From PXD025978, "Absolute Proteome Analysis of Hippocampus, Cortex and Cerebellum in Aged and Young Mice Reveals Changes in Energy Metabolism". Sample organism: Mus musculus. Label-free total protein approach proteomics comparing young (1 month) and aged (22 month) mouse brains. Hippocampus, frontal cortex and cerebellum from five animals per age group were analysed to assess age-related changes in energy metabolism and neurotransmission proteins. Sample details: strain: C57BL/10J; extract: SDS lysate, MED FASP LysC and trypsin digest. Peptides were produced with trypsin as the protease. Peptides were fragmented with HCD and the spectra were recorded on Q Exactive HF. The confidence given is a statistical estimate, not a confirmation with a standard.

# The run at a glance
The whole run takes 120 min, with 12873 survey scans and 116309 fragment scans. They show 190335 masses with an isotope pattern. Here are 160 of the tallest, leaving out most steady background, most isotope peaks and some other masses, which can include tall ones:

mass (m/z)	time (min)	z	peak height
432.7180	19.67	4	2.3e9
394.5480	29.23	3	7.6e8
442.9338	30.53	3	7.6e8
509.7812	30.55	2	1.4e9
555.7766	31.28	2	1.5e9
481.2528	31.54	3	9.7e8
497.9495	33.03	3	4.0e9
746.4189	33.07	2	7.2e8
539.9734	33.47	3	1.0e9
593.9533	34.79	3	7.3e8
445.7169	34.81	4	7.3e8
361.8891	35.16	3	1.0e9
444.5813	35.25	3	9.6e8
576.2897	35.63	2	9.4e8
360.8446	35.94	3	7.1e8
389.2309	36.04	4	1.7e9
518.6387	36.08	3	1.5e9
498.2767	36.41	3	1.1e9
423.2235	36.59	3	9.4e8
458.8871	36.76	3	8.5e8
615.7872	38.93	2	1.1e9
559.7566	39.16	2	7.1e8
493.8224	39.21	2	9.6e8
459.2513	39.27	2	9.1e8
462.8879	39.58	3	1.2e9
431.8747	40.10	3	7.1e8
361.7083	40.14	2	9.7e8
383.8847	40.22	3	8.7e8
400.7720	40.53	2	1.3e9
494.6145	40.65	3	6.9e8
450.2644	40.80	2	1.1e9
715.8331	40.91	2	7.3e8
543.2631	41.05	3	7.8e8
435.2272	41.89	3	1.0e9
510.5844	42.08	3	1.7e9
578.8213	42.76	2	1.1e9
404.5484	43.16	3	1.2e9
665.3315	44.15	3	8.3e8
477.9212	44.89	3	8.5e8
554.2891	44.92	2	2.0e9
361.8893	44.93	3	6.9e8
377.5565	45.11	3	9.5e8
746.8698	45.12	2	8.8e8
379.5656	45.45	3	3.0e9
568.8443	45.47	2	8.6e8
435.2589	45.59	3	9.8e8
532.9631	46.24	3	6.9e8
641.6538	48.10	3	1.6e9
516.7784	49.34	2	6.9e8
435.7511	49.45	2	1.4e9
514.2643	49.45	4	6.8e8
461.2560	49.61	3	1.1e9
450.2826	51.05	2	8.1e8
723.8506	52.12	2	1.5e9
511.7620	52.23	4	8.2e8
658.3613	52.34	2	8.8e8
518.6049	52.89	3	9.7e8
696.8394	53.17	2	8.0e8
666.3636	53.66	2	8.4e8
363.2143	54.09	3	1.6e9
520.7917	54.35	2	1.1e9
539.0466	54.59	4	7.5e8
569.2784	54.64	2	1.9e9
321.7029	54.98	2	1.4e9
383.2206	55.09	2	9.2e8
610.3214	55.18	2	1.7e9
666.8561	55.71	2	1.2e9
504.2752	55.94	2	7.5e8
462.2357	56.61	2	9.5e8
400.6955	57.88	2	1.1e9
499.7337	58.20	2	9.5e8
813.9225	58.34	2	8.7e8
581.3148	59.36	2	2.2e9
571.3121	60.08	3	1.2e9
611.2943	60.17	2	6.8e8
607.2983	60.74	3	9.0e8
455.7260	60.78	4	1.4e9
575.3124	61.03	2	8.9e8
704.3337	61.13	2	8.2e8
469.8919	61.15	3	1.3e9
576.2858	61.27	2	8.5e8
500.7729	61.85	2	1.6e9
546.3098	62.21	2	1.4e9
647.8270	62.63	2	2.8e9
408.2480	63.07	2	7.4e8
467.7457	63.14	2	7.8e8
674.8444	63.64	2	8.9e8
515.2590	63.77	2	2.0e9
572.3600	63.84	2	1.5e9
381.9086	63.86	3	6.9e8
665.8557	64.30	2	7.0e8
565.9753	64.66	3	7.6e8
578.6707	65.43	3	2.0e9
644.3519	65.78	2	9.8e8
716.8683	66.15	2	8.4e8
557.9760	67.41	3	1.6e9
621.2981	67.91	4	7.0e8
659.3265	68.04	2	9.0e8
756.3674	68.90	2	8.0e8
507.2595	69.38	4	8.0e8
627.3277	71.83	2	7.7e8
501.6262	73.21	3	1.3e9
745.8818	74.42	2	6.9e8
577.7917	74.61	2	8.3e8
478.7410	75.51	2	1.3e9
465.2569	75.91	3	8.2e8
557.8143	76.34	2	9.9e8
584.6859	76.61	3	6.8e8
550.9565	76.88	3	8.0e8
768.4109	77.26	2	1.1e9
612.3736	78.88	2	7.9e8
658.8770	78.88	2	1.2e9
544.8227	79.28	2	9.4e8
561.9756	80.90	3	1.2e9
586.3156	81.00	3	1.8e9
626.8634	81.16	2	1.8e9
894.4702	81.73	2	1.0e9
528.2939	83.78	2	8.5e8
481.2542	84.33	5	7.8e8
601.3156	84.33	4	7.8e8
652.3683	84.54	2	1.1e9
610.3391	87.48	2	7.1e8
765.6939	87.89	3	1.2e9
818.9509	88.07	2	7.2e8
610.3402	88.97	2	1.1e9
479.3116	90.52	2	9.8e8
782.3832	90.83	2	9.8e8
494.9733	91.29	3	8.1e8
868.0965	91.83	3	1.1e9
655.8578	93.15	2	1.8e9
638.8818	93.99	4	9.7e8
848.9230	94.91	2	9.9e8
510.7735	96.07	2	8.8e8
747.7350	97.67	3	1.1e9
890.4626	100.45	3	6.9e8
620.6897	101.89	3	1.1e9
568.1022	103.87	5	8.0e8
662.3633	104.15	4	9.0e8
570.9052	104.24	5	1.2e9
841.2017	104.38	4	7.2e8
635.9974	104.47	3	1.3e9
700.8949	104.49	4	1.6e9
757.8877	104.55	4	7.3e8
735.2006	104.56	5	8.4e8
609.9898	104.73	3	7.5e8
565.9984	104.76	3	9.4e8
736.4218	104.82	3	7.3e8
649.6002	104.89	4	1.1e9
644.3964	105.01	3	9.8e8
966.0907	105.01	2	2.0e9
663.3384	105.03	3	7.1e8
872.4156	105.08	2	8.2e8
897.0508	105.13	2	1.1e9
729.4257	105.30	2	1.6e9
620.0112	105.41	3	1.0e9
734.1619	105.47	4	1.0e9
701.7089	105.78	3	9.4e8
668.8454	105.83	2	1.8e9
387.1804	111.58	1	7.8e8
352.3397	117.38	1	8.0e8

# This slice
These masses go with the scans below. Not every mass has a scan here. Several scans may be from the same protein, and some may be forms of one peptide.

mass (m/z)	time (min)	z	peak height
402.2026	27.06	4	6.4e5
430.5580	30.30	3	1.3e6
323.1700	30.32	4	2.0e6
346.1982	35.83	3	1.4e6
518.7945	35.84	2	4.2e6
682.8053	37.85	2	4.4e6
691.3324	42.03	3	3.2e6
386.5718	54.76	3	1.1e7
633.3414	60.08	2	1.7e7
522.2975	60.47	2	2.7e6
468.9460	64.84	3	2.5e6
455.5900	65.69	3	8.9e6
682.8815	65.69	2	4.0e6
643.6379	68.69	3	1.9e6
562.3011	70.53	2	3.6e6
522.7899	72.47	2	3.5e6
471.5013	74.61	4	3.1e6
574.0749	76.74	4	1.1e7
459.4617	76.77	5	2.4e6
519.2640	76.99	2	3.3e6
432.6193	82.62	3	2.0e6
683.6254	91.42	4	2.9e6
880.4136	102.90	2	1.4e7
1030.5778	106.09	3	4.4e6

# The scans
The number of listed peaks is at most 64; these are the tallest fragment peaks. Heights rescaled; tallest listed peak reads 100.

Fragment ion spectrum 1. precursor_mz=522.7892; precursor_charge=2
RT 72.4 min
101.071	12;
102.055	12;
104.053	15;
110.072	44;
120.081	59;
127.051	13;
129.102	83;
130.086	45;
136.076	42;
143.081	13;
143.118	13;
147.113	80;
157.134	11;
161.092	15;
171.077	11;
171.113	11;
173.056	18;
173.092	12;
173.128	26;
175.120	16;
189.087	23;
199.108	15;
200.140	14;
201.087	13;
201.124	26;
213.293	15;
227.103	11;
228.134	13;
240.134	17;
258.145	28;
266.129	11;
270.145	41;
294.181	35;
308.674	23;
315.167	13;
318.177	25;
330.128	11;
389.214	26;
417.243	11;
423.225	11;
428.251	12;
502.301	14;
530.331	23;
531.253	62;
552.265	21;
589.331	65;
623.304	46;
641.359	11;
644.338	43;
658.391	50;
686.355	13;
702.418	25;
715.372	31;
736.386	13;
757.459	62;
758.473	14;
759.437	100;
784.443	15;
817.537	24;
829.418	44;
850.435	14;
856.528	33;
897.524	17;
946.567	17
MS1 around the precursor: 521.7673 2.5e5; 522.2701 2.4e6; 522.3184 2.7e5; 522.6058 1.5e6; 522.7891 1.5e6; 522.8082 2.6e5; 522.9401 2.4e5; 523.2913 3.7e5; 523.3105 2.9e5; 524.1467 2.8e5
Labelled peaks:
147.11,y1 +K
318.18,y3 +GN
389.21,y4 +A
502.30,y5 +L
589.33,y6 +S
702.42,y7 +L
759.44,y8 +G
173.06,b2 +N(+0.98)G
129.10,y1-H2O
130.09,y1-NH3
428.25,y9-NH3++
258.15,a3
228.13,internal GLG
Best candidate: N(+0.98)GLGLSLAGNK
Estimated confidence: near certain
From: InaD-like protein (Patj, Q63ZW7)

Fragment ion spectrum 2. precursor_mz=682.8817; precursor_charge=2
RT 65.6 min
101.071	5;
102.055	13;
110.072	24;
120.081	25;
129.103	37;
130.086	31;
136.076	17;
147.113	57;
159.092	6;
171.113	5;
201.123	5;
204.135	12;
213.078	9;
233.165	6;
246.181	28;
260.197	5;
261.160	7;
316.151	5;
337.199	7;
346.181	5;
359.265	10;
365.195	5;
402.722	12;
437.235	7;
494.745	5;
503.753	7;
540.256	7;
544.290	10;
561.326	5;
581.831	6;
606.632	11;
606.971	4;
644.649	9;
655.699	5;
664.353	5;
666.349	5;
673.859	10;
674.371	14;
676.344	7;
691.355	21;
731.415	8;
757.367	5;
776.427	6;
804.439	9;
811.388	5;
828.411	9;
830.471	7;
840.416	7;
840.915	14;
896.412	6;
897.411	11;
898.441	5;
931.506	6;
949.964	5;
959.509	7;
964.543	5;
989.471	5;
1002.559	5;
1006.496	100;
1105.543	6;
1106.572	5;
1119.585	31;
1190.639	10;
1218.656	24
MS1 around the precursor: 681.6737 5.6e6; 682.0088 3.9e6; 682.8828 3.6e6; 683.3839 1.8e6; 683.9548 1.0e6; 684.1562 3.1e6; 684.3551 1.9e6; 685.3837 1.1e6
Labelled peaks:
147.11,y1 +K
246.18,y2 +V
359.27,y3 +I
561.33,y5 +SD
544.29,b6
691.36,b7 +F
346.18,b7++
804.44,b8 +I
402.72,b8++
1006.50,b10 +SD
503.75,b10++
1119.59,b11 +I
1218.66,b12 +V
129.10,y1-H2O
130.09,y1-NH3
1190.64,y12-H2O
437.24,b9-H2O++
989.47,b10-NH3
494.75,b10-H2O++
674.37,parent-NH3++
201.12,internal IS
233.17,internal FI-CO
261.16,internal FI
316.15,internal ISD
120.08,immonium F
Best candidate: RSGSGVFISDIVK
Estimated confidence: near certain
From: InaD-like protein (Patj, Q63ZW7)

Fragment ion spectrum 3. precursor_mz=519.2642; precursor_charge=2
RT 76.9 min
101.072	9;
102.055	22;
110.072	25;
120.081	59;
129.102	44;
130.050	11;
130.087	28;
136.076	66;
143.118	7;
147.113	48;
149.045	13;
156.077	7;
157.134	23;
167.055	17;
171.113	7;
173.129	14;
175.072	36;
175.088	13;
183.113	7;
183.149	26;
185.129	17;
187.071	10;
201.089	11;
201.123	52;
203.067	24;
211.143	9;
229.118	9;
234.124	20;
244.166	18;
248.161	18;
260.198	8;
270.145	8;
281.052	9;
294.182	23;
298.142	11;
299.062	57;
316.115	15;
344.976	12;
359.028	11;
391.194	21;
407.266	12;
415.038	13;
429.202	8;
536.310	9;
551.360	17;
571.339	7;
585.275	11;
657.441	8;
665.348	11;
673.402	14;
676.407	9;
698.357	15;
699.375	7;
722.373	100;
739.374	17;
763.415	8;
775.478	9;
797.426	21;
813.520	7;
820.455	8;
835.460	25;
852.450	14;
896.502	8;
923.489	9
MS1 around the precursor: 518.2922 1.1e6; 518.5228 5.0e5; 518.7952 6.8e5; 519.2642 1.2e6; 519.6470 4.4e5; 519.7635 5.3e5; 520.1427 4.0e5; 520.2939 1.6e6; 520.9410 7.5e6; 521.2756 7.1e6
Labelled peaks:
147.11,y1 +K
294.18,y2 +F
407.27,y3 +L
536.31,y4 +E
665.35,y5 +E
722.37,y6 +G
835.46,y7 +L
203.07,b2 +DS
129.10,y1-H2O
130.09,y1-NH3
298.14,b3-H2O
175.07,a2
316.12,internal GEE
429.20,internal LGEE
102.06,immonium E
120.08,immonium F
Best candidate: DSLGEELFK
Estimated confidence: near certain
From: Guanylate cyclase soluble subunit alpha-1 (Gucy1a1, Q9ERL9)

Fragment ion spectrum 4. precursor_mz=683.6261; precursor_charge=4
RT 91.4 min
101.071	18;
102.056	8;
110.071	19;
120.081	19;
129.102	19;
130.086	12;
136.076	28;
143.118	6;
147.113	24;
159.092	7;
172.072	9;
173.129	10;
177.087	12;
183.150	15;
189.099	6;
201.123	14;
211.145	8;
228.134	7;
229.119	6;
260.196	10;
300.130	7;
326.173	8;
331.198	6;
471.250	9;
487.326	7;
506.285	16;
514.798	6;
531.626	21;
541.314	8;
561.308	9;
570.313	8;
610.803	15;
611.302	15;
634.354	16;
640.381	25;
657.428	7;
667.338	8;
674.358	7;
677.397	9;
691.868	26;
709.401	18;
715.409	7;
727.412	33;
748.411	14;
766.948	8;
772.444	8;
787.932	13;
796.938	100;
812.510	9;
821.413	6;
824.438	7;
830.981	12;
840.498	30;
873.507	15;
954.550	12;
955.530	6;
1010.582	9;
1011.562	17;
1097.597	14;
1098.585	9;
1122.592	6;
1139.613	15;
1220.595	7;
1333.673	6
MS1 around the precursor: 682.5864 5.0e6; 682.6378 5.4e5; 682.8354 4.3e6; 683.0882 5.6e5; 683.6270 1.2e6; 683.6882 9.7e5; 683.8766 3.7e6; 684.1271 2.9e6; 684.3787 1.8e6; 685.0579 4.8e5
Labelled peaks:
147.11,y1 +K
260.20,y2 +L
487.33,y4 +NL
657.43,y6 +AV
873.51,y8 +TD
1097.60,y10 +SH
634.35,y12++ +GL
691.87,y13++ +D
748.41,y14++ +L
796.94,y15++ +P
531.63,y15+++
541.31,b5
640.38,b6 +V
727.41,b7 +S
840.50,b8 +I
954.55,b9 +N
1011.56,b10 +G
506.29,b10++
1139.61,b11 +Q
570.31,b11++
130.09,y1-NH3
787.93,y15-H2O++
709.40,b7-H2O
1122.59,b11-NH3
561.31,b11-H2O++
129.10,a2
172.07,internal NG
173.13,internal SI-CO
183.15,internal PL-CO
201.12,internal SI
211.15,internal PL
228.13,internal IN
229.12,internal LD
300.13,internal NGQ
326.17,internal PLD
101.07,immonium Q
110.07,immonium H
Best candidate: VGDRIVSINGQPLDGLSHTDAVNLLK
Estimated confidence: near certain
From: InaD-like protein (Patj, Q63ZW7)

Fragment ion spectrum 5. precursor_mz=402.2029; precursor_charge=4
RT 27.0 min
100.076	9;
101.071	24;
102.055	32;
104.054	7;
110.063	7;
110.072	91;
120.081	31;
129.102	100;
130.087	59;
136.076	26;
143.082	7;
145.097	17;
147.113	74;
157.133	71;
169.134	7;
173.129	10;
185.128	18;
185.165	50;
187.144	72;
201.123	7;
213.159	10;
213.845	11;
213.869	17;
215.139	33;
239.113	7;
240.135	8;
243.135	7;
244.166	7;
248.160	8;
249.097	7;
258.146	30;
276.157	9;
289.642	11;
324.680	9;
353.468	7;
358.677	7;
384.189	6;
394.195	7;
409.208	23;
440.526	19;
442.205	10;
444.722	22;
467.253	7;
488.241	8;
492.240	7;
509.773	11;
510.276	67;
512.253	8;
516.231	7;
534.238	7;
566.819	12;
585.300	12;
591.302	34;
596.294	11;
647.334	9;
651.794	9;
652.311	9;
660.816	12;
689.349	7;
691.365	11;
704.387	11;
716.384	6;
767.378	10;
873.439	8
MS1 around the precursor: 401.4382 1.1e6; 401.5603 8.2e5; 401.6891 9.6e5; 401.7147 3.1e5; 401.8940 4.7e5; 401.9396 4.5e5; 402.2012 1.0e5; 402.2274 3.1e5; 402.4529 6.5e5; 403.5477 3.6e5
Labelled peaks:
147.11,y1 +K
276.16,y2 +E
534.24,y4 +EE
647.33,y5 +L
492.24,y8++ +HQA
596.29,y10++ +HA
660.82,y11++ +E
512.25,y13+++ +TL
444.72,b8++
129.10,y1-H2O
130.09,y1-NH3
258.15,y2-H2O
516.23,y4-H2O
651.79,y11-H2O++
652.31,y11-NH3++
145.10,a2
101.07,immonium Q
102.06,immonium E
110.07,immonium H
Best candidate: ATLEHAHQALEEEK
Estimated confidence: near certain
From: Guanylate cyclase soluble subunit alpha-1 (Gucy1a1, Q9ERL9)

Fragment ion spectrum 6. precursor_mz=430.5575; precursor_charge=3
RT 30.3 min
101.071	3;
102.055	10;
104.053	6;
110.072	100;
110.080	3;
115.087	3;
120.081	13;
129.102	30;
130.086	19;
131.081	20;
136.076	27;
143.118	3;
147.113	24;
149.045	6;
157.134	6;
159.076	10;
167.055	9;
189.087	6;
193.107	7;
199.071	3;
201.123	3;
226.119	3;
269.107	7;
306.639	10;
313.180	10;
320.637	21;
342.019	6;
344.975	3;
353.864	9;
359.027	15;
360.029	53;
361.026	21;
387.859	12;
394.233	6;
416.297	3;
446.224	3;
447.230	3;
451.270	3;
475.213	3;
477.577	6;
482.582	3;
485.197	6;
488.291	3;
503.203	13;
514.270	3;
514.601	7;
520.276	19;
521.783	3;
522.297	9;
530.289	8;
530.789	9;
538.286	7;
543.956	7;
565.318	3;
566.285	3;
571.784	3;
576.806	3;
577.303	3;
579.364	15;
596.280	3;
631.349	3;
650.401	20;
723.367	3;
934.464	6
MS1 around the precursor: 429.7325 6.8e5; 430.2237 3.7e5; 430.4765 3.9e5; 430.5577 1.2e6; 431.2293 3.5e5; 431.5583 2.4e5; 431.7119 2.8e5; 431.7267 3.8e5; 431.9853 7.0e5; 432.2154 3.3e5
Labelled peaks:
147.11,y1 +K
416.30,y3 +IR
579.36,y4 +Y
650.40,y5 +A
394.23,y6++ +H
576.81,y9++ +MSF
269.11,b2 +HM
503.20,b4 +SF
320.64,b5++ +H
129.10,y1-H2O
130.09,y1-NH3
485.20,b4-H2O
475.21,a4
104.05,immonium M
110.07,immonium H
120.08,immonium F
136.08,immonium Y
577.30,y9++ isotope
Best candidate: HMSFHAYIRK
Estimated confidence: near certain
From: Nuclear protein localization protein 4 homolog (Nploc4, P60670)

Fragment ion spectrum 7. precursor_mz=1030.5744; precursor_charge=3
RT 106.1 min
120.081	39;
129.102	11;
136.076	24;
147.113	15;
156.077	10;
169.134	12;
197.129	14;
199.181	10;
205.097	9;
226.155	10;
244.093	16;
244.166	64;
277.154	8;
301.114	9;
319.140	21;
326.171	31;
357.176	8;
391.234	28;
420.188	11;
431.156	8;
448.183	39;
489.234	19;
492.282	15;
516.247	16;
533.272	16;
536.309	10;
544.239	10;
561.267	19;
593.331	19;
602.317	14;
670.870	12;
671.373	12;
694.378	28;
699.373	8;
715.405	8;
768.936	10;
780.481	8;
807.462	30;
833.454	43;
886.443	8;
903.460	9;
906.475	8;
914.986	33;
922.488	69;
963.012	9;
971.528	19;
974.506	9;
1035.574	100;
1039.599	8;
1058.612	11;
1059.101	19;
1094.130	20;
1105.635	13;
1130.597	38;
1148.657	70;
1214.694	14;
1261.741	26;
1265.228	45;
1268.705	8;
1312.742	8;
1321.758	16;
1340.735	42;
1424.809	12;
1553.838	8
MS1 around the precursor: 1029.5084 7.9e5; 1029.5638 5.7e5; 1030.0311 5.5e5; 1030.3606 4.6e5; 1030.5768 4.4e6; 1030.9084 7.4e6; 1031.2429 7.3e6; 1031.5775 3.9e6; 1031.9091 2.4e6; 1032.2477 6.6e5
Labelled peaks:
147.11,y1 +K
244.17,y2 +P
391.23,y3 +F
492.28,y4 +T
593.33,y5 +T
694.38,y6 +T
807.46,y7 +I
922.49,y8 +D
1035.57,y9 +I
1148.66,y10 +I
1261.74,y11 +L
1424.81,y12 +Y
1553.84,y13 +E
1058.61,y18++
1094.13,y19++ +A
1214.69,y21++ +QL
1265.23,y22++ +T
1321.76,y23++ +I
205.10,b2 +FG
319.14,b3 +N
448.18,b4 +E
561.27,b5 +I
903.46,b8 +TQL
1130.60,b10 +AR
1340.74,b12 +PL
670.87,b12++
768.94,b14++ +PV
833.45,b15++ +E
914.99,b16++ +Y
971.53,b17++ +L
129.10,y1-H2O
226.16,y2-H2O
431.16,b4-NH3
544.24,b5-NH3
906.48,b16-NH3++
963.01,b17-NH3++
420.19,a4
533.27,a5
1312.74,a12
169.13,internal PV-CO
197.13,internal PV
244.09,internal NE
277.15,internal YL
301.11,internal GNE
326.17,internal PVE
357.18,internal NEI
489.23,internal PVEY
536.31,internal PLPVE
602.32,internal PVEYL
699.37,internal PLPVEY
715.41,internal PVEYLI
120.08,immonium F
136.08,immonium Y
671.37,b12++ isotope
Best candidate: FGNEITQLARPLPVEYLIIDITTTFPK
Estimated confidence: near certain
From: Nuclear protein localization protein 4 homolog (Nploc4, P60670)

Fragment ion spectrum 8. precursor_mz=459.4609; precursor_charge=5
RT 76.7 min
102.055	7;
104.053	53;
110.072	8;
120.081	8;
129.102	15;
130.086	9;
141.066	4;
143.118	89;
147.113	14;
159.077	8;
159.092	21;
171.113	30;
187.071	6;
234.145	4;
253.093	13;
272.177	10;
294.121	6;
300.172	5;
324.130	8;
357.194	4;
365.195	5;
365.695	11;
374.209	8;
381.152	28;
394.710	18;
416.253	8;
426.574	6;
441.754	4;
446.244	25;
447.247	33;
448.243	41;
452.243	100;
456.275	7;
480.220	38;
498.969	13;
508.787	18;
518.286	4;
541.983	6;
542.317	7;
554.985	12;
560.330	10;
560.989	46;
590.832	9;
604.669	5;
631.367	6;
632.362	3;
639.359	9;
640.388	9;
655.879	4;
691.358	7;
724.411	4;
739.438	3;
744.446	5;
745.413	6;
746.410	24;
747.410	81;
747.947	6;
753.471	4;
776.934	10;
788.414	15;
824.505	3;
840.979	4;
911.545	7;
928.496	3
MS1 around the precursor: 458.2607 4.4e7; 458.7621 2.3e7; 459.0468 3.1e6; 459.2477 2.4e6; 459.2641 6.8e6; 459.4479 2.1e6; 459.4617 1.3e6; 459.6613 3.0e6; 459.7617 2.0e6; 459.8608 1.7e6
Labelled peaks:
147.11,y1 +K
518.29,y4 +ELE
631.37,y5 +I
744.45,y6 +I
590.83,y10++
639.36,y11++ +P
426.57,y11+++
452.24,b7++
508.79,b8++ +L
129.10,y1-H2O
130.09,y1-NH3
102.06,immonium E
110.07,immonium H
Best candidate: IRQRYADLPGELHIIELEK
Estimated confidence: very likely
From: InaD-like protein (Patj, Q63ZW7)
Another precursor seems to contribute: DHAGVMGESNRLLSALIRHSK/5 at m/z 459.05, with y2 234.15, b2 253.09, b3 324.13, b4 381.15, b5 480.22, y5 640.39, y6 753.47, y7 824.51, y8 911.55

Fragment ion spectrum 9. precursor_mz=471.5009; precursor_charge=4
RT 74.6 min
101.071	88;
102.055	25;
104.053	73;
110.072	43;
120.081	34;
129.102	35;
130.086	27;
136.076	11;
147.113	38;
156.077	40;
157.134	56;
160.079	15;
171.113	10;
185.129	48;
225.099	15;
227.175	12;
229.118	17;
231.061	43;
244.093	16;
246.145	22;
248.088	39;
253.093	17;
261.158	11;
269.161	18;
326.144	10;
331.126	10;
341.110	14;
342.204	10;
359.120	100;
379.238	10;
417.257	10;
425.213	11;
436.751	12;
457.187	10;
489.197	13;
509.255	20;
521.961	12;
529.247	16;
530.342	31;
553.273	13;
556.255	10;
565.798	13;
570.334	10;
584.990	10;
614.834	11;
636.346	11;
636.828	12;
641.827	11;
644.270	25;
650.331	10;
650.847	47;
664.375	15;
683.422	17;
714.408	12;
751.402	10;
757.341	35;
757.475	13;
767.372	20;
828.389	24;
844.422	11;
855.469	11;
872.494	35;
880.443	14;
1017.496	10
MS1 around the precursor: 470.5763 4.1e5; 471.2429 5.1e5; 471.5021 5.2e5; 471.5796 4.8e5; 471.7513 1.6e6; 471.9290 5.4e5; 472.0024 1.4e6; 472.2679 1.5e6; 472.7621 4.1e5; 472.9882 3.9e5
Labelled peaks:
147.11,y1 +K
261.16,y2 +N
417.26,y3 +R
530.34,y4 +L
757.48,y6 +NI
379.24,y6++
872.49,y7 +D
436.75,y7++
614.83,y10++ +NEI
664.38,y11++ +V
521.96,y13+++ +HV
457.19,b4
556.26,b5 +V
129.10,y1-H2O
130.09,y1-NH3
855.47,y7-NH3
326.14,internal TSH
425.21,internal TSHV
102.06,immonium E
104.05,immonium M
110.07,immonium H
Best candidate: MTSHVVNEIDNILRNK
Estimated confidence: near certain
From: Voltage-gated potassium channel subunit beta-1 (Kcnab1, A0A5F8MPK0)

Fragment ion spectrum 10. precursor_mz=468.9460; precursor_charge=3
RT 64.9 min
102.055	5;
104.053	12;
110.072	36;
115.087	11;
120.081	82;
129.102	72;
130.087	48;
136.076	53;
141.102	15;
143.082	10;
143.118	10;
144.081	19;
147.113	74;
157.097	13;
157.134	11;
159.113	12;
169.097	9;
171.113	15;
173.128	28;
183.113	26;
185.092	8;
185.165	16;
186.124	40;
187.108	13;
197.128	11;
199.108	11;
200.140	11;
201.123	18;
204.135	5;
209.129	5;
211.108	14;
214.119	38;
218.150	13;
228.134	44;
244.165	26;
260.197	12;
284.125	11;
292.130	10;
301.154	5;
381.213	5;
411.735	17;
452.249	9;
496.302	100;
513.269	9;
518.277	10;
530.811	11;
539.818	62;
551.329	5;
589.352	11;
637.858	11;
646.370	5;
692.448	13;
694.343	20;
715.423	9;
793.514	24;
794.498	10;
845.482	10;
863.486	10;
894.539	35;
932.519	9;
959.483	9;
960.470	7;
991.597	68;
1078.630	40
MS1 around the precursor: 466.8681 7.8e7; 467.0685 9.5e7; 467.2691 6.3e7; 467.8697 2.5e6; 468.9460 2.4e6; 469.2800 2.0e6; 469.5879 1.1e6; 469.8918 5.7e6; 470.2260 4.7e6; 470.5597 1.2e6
Labelled peaks:
147.11,y1 +K
260.20,y2 +L
692.45,y5 +YRL
894.54,y7 +TT
991.60,y8 +P
496.30,y8++
1078.63,y9 +S
539.82,y9++
589.35,y10++ +V
646.37,y11++ +N
228.13,b2 +IN
129.10,y1-H2O
130.09,y1-NH3
530.81,y9-H2O++
637.86,y11-NH3++
211.11,b2-NH3
200.14,a2
157.10,internal SP-CO
159.11,internal VS-CO
169.10,internal VS-H2O
171.11,internal PT-CO
185.09,internal SP
186.12,internal NV-CO
187.11,internal VS
199.11,internal PT
214.12,internal NV
301.15,internal NVS
136.08,immonium Y
Best candidate: INVSPTTYRLLK
Estimated confidence: near certain
From: Guanylate cyclase soluble subunit alpha-1 (Gucy1a1, Q9ERL9)

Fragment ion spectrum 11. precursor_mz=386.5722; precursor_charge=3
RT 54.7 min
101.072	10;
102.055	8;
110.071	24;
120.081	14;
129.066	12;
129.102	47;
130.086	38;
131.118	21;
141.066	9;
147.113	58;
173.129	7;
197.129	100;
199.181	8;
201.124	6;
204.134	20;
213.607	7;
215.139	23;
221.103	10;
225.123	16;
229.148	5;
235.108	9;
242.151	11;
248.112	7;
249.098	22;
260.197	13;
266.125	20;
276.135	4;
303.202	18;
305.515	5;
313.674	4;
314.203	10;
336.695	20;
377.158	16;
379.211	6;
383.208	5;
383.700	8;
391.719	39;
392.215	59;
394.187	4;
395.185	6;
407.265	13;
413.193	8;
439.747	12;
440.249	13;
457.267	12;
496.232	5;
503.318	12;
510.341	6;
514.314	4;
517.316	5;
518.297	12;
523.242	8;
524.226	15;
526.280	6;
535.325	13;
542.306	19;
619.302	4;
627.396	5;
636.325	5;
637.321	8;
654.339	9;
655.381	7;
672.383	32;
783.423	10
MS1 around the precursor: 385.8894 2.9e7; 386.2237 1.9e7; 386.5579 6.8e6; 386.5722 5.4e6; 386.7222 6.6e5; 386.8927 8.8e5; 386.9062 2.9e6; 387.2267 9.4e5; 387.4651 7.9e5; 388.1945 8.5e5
Labelled peaks:
147.11,y1 +K
204.13,y2 +G
303.20,y3 +V
503.32,y5 +SI
542.31,b6
655.38,b7 +L
129.10,y1-H2O
130.09,y1-NH3
141.07,b2-H2O
627.40,a7
Best candidate: TGRGLGLSIVGK
Estimated confidence: very likely
From: InaD-like protein (Patj, Q63ZW7)

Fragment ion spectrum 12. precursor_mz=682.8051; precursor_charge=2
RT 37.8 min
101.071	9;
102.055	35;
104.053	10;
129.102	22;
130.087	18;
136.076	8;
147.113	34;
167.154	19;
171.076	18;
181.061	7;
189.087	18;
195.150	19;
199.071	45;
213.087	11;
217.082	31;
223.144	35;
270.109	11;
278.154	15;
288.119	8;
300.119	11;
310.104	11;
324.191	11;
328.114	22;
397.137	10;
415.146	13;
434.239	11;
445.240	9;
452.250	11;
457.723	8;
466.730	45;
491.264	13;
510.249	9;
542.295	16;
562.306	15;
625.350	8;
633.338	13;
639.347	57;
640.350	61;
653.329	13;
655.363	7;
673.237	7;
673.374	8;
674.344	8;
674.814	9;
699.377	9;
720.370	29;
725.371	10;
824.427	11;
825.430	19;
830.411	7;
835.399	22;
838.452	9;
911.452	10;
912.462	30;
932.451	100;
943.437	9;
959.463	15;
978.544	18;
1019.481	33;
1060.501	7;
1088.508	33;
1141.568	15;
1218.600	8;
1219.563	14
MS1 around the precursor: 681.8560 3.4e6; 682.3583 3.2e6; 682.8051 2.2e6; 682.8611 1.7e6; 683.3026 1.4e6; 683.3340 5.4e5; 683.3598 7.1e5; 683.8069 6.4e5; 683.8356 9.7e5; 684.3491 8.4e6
Labelled peaks:
147.11,y1 +K
491.26,y4 +CQI
562.31,y5 +A
633.34,y6 +A
720.37,y7 +S
835.40,y8 +D
932.45,y9 +P
466.73,y9++
1019.48,y10 +S
510.25,y10++
217.08,b2 +ES
129.10,y1-H2O
130.09,y1-NH3
457.72,y9-H2O++
199.07,b2-H2O
328.11,b3-H2O
415.15,b4-H2O
102.06,a1
189.09,a2
213.09,internal PD
300.12,internal SPD
101.07,immonium Q
Best candidate: ESESPDSAACQIK
Estimated confidence: near certain
From: InaD-like protein (Patj, Q63ZW7)

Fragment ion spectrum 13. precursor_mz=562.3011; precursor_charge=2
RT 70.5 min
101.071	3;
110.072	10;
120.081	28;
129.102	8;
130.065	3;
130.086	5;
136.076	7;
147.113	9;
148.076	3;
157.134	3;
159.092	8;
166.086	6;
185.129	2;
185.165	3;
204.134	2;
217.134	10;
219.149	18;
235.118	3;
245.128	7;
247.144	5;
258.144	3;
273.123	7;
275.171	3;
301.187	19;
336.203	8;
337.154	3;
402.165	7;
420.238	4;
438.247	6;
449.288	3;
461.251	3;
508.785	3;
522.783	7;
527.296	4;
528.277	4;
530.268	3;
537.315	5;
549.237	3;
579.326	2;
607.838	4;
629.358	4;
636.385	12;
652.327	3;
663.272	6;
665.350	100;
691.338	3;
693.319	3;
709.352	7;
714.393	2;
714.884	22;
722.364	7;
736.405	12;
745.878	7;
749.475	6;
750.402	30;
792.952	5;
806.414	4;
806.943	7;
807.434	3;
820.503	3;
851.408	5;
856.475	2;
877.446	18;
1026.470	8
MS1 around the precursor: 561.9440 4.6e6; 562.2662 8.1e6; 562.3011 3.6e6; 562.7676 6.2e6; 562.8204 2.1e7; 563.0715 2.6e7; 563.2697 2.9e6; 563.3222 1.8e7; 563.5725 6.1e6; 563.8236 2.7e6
Labelled peaks:
147.11,y1 +K
337.15,y3 +SC
693.32,y6 +ENI
806.41,y7 +L
877.45,y8 +A
247.14,b2 +FV
129.10,y1-H2O
130.09,y1-NH3
219.15,a2
120.08,immonium F
Best candidate: FVALENISCK
Estimated confidence: very likely
From: Nuclear protein localization protein 4 homolog (Nploc4, P60670)
Another precursor seems to contribute: VRGVDRTPYLGDVAIVVHPGK/4 at m/z 562.82, with y2 204.13, y3 301.19, y4 438.25, b5 527.30, y5 537.32, y6 636.39, y8 820.50

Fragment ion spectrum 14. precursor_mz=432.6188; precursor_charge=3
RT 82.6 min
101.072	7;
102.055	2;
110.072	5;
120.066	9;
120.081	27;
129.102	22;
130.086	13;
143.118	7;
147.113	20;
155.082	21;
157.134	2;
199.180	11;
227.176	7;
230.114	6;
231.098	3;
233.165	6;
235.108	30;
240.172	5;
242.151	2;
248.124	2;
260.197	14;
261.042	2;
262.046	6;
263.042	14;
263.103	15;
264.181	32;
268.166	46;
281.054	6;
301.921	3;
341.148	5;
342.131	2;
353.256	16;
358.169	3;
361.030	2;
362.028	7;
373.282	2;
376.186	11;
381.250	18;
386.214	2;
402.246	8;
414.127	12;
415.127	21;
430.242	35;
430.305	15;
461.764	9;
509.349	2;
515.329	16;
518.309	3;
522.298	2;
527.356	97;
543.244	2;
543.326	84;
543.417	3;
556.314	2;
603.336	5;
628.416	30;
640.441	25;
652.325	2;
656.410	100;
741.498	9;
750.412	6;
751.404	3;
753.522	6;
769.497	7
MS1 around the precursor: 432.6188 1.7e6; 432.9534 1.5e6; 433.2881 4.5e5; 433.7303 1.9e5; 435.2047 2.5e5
Labelled peaks:
147.11,y1 +K
260.20,y2 +I
373.28,y3 +I
430.31,y4 +G
527.36,y5 +P
264.18,y5++
640.44,y6 +L
753.52,y7 +L
430.24,b4
543.33,b5 +L
656.41,b6 +L
769.50,b7 +L
129.10,y1-H2O
130.09,y1-NH3
402.25,a4
515.33,a5
628.42,a6
741.50,a7
155.08,internal PG
199.18,internal LL-CO
227.18,internal LL
268.17,internal LPG
381.25,internal LLPG
Best candidate: RTTALLLPGIIK
Estimated confidence: near certain
From: Guanylate cyclase soluble subunit alpha-1 (Gucy1a1, Q9ERL9)

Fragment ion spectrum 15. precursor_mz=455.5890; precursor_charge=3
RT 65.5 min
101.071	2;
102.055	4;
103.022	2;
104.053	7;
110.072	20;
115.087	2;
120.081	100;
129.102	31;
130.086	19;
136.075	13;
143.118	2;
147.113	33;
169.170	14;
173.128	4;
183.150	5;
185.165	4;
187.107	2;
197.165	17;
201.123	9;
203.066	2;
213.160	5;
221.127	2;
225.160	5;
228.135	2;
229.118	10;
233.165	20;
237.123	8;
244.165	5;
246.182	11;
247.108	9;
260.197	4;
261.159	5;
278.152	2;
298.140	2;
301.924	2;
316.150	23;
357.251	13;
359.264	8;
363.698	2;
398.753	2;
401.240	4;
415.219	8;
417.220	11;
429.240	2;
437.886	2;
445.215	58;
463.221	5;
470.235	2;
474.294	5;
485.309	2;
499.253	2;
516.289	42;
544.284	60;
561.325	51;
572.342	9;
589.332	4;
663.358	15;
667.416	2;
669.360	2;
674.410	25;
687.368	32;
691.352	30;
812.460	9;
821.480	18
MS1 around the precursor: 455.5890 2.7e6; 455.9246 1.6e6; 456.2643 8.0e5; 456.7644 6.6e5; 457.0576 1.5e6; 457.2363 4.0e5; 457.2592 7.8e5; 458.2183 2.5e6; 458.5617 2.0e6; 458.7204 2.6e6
The same neutral mass as scan 2, at another charge and at about the same time. The peaks in common include that scan's b6, b7, y1, y2, y3 and y5.
Labelled peaks:
147.11,y1 +K
246.18,y2 +V
359.26,y3 +I
474.29,y4 +D
561.33,y5 +S
674.41,y6 +I
821.48,y7 +F
445.22,b5
544.28,b6 +V
691.35,b7 +F
129.10,y1-H2O
130.09,y1-NH3
417.22,a5
516.29,a6
663.36,a7
173.13,internal IS-CO
185.17,internal IV-CO
201.12,internal IS
203.07,internal SD
213.16,internal IV
229.12,internal DI
233.17,internal FI-CO
261.16,internal FI
298.14,internal ISD-H2O
316.15,internal ISD
415.22,internal SDIV
463.22,internal FISD
120.08,immonium F
Best candidate: RSGSGVFISDIVK
Estimated confidence: near certain
From: InaD-like protein (Patj, Q63ZW7)

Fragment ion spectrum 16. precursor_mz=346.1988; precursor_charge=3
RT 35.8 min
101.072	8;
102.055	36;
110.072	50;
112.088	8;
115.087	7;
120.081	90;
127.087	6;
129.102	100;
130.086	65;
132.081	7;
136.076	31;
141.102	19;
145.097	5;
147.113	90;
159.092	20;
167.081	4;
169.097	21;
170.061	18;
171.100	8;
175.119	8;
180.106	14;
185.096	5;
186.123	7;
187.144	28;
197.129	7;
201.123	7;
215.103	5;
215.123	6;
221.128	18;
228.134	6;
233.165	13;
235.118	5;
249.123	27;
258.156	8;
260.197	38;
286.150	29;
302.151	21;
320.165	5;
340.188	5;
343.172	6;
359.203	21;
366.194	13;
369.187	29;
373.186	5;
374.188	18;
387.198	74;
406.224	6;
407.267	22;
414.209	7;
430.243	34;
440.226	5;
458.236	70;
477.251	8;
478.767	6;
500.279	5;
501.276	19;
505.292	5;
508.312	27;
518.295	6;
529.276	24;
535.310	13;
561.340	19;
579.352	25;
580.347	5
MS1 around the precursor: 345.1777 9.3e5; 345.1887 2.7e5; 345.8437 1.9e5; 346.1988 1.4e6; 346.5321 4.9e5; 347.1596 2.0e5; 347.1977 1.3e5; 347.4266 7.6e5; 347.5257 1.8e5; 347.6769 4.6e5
Labelled peaks:
147.11,y1 +K
260.20,y2 +L
407.27,y3 +F
508.31,y4 +T
579.35,y5 +A
286.15,b2 +RE
387.20,b3 +T
458.24,b4 +A
529.28,b5 +A
129.10,y1-H2O
130.09,y1-NH3
561.34,y5-H2O
369.19,b3-H2O
185.10,b3-H2O++
440.23,b4-H2O
258.16,a2
359.20,a3
430.24,a4
501.28,a5
221.13,internal TF-CO
249.12,internal TF
102.06,immonium E
112.09,immonium R-NH3
120.08,immonium F
Best candidate: RETAATFLK
Estimated confidence: near certain
From: Nuclear protein localization protein 4 homolog (Nploc4, P60670)

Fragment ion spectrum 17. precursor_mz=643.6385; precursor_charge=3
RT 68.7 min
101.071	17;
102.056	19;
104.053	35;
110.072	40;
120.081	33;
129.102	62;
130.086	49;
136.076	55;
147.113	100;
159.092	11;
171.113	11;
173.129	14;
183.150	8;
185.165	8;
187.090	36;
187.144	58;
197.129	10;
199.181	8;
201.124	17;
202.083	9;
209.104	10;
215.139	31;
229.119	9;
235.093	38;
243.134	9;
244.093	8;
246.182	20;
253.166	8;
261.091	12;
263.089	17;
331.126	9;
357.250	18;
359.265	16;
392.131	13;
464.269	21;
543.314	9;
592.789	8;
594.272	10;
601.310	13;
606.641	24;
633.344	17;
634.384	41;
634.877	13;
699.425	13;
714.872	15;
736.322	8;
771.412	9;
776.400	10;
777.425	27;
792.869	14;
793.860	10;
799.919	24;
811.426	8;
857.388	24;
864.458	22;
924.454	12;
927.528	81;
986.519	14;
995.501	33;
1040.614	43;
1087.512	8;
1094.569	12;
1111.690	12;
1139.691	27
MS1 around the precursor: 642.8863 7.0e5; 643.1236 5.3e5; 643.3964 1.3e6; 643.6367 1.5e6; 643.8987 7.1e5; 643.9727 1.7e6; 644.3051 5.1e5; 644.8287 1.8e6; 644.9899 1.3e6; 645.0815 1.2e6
Labelled peaks:
147.11,y1 +K
357.25,y3 +PI
543.31,y5 +GE
777.43,y7 +PH
864.46,y8 +S
995.50,y9 +M
1094.57,y10 +V
263.09,b2 +MM
392.13,b3 +E
129.10,y1-H2O
130.09,y1-NH3
235.09,a2
331.13,internal SNE
102.06,immonium E
104.05,immonium M
110.07,immonium H
Best candidate: MMELSNEVMSPHGEPIK
Estimated confidence: near certain
From: Guanylate cyclase soluble subunit alpha-1 (Gucy1a1, Q9ERL9)

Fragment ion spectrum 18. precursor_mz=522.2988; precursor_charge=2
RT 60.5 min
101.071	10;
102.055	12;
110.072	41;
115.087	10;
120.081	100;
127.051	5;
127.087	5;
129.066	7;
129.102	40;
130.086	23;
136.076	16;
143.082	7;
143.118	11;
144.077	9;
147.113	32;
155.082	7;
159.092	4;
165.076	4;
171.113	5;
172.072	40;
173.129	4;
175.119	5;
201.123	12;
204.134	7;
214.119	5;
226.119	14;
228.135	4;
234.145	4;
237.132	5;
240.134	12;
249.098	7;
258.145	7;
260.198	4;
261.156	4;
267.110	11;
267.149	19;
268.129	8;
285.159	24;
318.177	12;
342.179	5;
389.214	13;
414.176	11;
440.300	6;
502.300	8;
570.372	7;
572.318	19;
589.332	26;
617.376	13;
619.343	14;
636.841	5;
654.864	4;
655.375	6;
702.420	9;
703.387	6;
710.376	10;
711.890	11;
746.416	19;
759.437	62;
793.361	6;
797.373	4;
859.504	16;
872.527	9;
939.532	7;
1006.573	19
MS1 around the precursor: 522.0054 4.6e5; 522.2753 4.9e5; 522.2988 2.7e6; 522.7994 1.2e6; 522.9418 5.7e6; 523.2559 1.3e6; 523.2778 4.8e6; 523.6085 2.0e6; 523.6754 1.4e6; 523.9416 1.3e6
Relative to scan 1, the neutral mass is about 0.98 Da lighter. Recurring here: scan 1's y1, y3, y4, y5, y6, y7 and y8. Shifted by that mass: that scan's b2 to 172.07.
Labelled peaks:
147.11,y1 +K
261.16,y2 +N
318.18,y3 +G
389.21,y4 +A
502.30,y5 +L
589.33,y6 +S
702.42,y7 +L
759.44,y8 +G
872.53,y9 +L
172.07,b2 +NG
285.16,b3 +L
342.18,b4 +G
655.38,b7 +LSL
129.10,y1-H2O
130.09,y1-NH3
267.15,b3-H2O
268.13,b3-NH3
144.08,a2
228.14,internal GLG
240.13,internal GLS-H2O
258.15,internal GLS
Best candidate: NGLGLSLAGNK
Estimated confidence: near certain
From: InaD-like protein (Patj, Q63ZW7)

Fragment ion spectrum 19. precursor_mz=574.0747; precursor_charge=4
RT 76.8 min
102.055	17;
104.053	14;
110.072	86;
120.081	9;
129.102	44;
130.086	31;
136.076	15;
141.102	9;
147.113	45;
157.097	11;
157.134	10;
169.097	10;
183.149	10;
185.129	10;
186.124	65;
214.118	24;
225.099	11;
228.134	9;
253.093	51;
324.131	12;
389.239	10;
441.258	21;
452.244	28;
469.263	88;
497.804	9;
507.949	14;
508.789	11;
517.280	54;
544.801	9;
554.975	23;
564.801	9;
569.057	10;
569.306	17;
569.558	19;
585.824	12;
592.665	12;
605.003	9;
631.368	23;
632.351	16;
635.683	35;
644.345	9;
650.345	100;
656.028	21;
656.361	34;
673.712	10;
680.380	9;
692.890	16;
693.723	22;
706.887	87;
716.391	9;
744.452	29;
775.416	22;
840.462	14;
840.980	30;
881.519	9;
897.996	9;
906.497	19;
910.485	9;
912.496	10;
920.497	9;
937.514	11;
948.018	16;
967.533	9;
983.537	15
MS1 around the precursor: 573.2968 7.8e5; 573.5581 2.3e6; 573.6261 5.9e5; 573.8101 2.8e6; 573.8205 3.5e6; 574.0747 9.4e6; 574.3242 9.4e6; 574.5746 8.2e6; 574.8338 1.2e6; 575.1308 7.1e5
The same neutral mass as scan 8, at another charge and at about the same time. Shared peaks include that scan's b7++, b8++, y1, y5 and y6.
Labelled peaks:
147.11,y1 +K
389.24,y3 +LE
631.37,y5 +IE
744.45,y6 +I
881.52,y7 +H
441.26,y7++
497.80,y8++ +L
452.24,b7++
508.79,b8++ +L
585.82,b10++ +PG
650.35,b11++ +E
706.89,b12++ +L
775.42,b13++ +H
517.28,b13+++
554.98,b14+++ +I
592.67,b15+++ +I
635.68,b16+++ +E
716.39,b18+++ +LE
129.10,y1-H2O
130.09,y1-NH3
102.06,immonium E
110.07,immonium H
136.08,immonium Y
Best candidate: IRQRYADLPGELHIIELEK
Estimated confidence: near certain
From: InaD-like protein (Patj, Q63ZW7)

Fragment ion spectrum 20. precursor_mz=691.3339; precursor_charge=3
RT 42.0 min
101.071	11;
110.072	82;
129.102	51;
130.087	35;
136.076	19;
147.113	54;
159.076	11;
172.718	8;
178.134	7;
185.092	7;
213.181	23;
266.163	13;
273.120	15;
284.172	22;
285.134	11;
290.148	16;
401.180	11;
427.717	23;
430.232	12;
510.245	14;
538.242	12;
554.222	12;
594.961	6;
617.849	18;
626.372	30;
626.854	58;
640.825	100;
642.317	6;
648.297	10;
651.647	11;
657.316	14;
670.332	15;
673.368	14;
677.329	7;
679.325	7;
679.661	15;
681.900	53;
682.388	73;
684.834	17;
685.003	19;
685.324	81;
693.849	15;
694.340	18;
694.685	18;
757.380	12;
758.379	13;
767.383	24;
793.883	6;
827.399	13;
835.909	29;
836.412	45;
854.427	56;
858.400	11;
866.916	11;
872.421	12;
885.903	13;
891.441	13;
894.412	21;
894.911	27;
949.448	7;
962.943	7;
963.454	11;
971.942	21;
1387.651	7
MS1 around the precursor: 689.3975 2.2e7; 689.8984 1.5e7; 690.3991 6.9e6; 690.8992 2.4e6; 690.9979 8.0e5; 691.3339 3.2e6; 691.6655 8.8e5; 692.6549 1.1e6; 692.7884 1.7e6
Labelled peaks:
147.11,y1 +K
284.17,y2 +H
677.33,y5 +YTE
693.85,y11++
767.38,y12++ +F
835.91,y13++ +H
657.32,y16+++ +GNQ
159.08,b2 +TG
273.12,b3 +N
401.18,b4 +Q
538.24,b5 +H
894.41,b15++
962.94,b16++ +H
129.10,y1-H2O
130.09,y1-NH3
266.16,y2-H2O
684.83,y11-H2O++
758.38,y12-H2O++
827.40,y13-NH3++
885.90,b15-NH3++
510.25,a5
685.00,parent-H2O+++
685.32,parent-NH3+++
101.07,immonium Q
110.07,immonium H
136.08,immonium Y
836.41,y13++ isotope
894.91,b15++ isotope
Best candidate: TGNQHFGYLYGRYTEHK as its M+1 isotope
Estimated confidence: near certain
From: Nuclear protein localization protein 4 homolog (Nploc4, P60670)

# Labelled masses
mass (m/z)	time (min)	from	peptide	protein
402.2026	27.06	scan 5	ATLEHAHQALEEEK	Gucy1a1
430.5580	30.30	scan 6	HMSFHAYIRK	Nploc4
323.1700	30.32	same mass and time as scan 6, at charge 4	HMSFHAYIRK	Nploc4
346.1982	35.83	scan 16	RETAATFLK	Nploc4
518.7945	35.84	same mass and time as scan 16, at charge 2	RETAATFLK	Nploc4
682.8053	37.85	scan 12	ESESPDSAACQIK	Patj
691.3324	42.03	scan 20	TGNQHFGYLYGRYTEHK as its M+1 isotope	Nploc4
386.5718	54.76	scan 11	TGRGLGLSIVGK	Patj
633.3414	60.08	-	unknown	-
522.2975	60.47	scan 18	NGLGLSLAGNK	Patj
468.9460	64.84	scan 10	INVSPTTYRLLK	Gucy1a1
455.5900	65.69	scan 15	RSGSGVFISDIVK	Patj
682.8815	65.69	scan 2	RSGSGVFISDIVK	Patj
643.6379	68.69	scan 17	MMELSNEVMSPHGEPIK	Gucy1a1
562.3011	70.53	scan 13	FVALENISCK	Nploc4
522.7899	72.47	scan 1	N(+0.98)GLGLSLAGNK	Patj
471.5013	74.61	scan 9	MTSHVVNEIDNILRNK	Kcnab1
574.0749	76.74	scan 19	IRQRYADLPGELHIIELEK	Patj
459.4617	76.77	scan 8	IRQRYADLPGELHIIELEK	Patj
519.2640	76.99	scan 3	DSLGEELFK	Gucy1a1
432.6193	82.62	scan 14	RTTALLLPGIIK	Gucy1a1
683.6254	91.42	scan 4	VGDRIVSINGQPLDGLSHTDAVNLLK	Patj
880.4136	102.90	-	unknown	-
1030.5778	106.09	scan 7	FGNEITQLARPLPVEYLIIDITTTFPK	Nploc4

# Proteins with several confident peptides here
- Scans 1, 2, 4, 8, 11, 12, 15, 18 and 19: 6 peptides of InaD-like protein (Patj, Q63ZW7). These scans cover residues 1232-1250, 1253-1263, 1397-1409, 1575-1599 and 1756-1781 of its 1834 residues.
- Scans 3, 5, 10, 14 and 17: 5 peptides of Guanylate cyclase soluble subunit alpha-1 (Gucy1a1, Q9ERL9). These scans cover residues 134-142, 209-220, 434-447, 556-572 and 616-627 of its 691 residues.
- Scans 6, 7, 13, 16 and 20: 5 peptides of Nuclear protein localization protein 4 homolog (Nploc4, P60670). These scans cover residues 23-31, 161-170, 180-189, 244-260 and 432-458 of its 608 residues.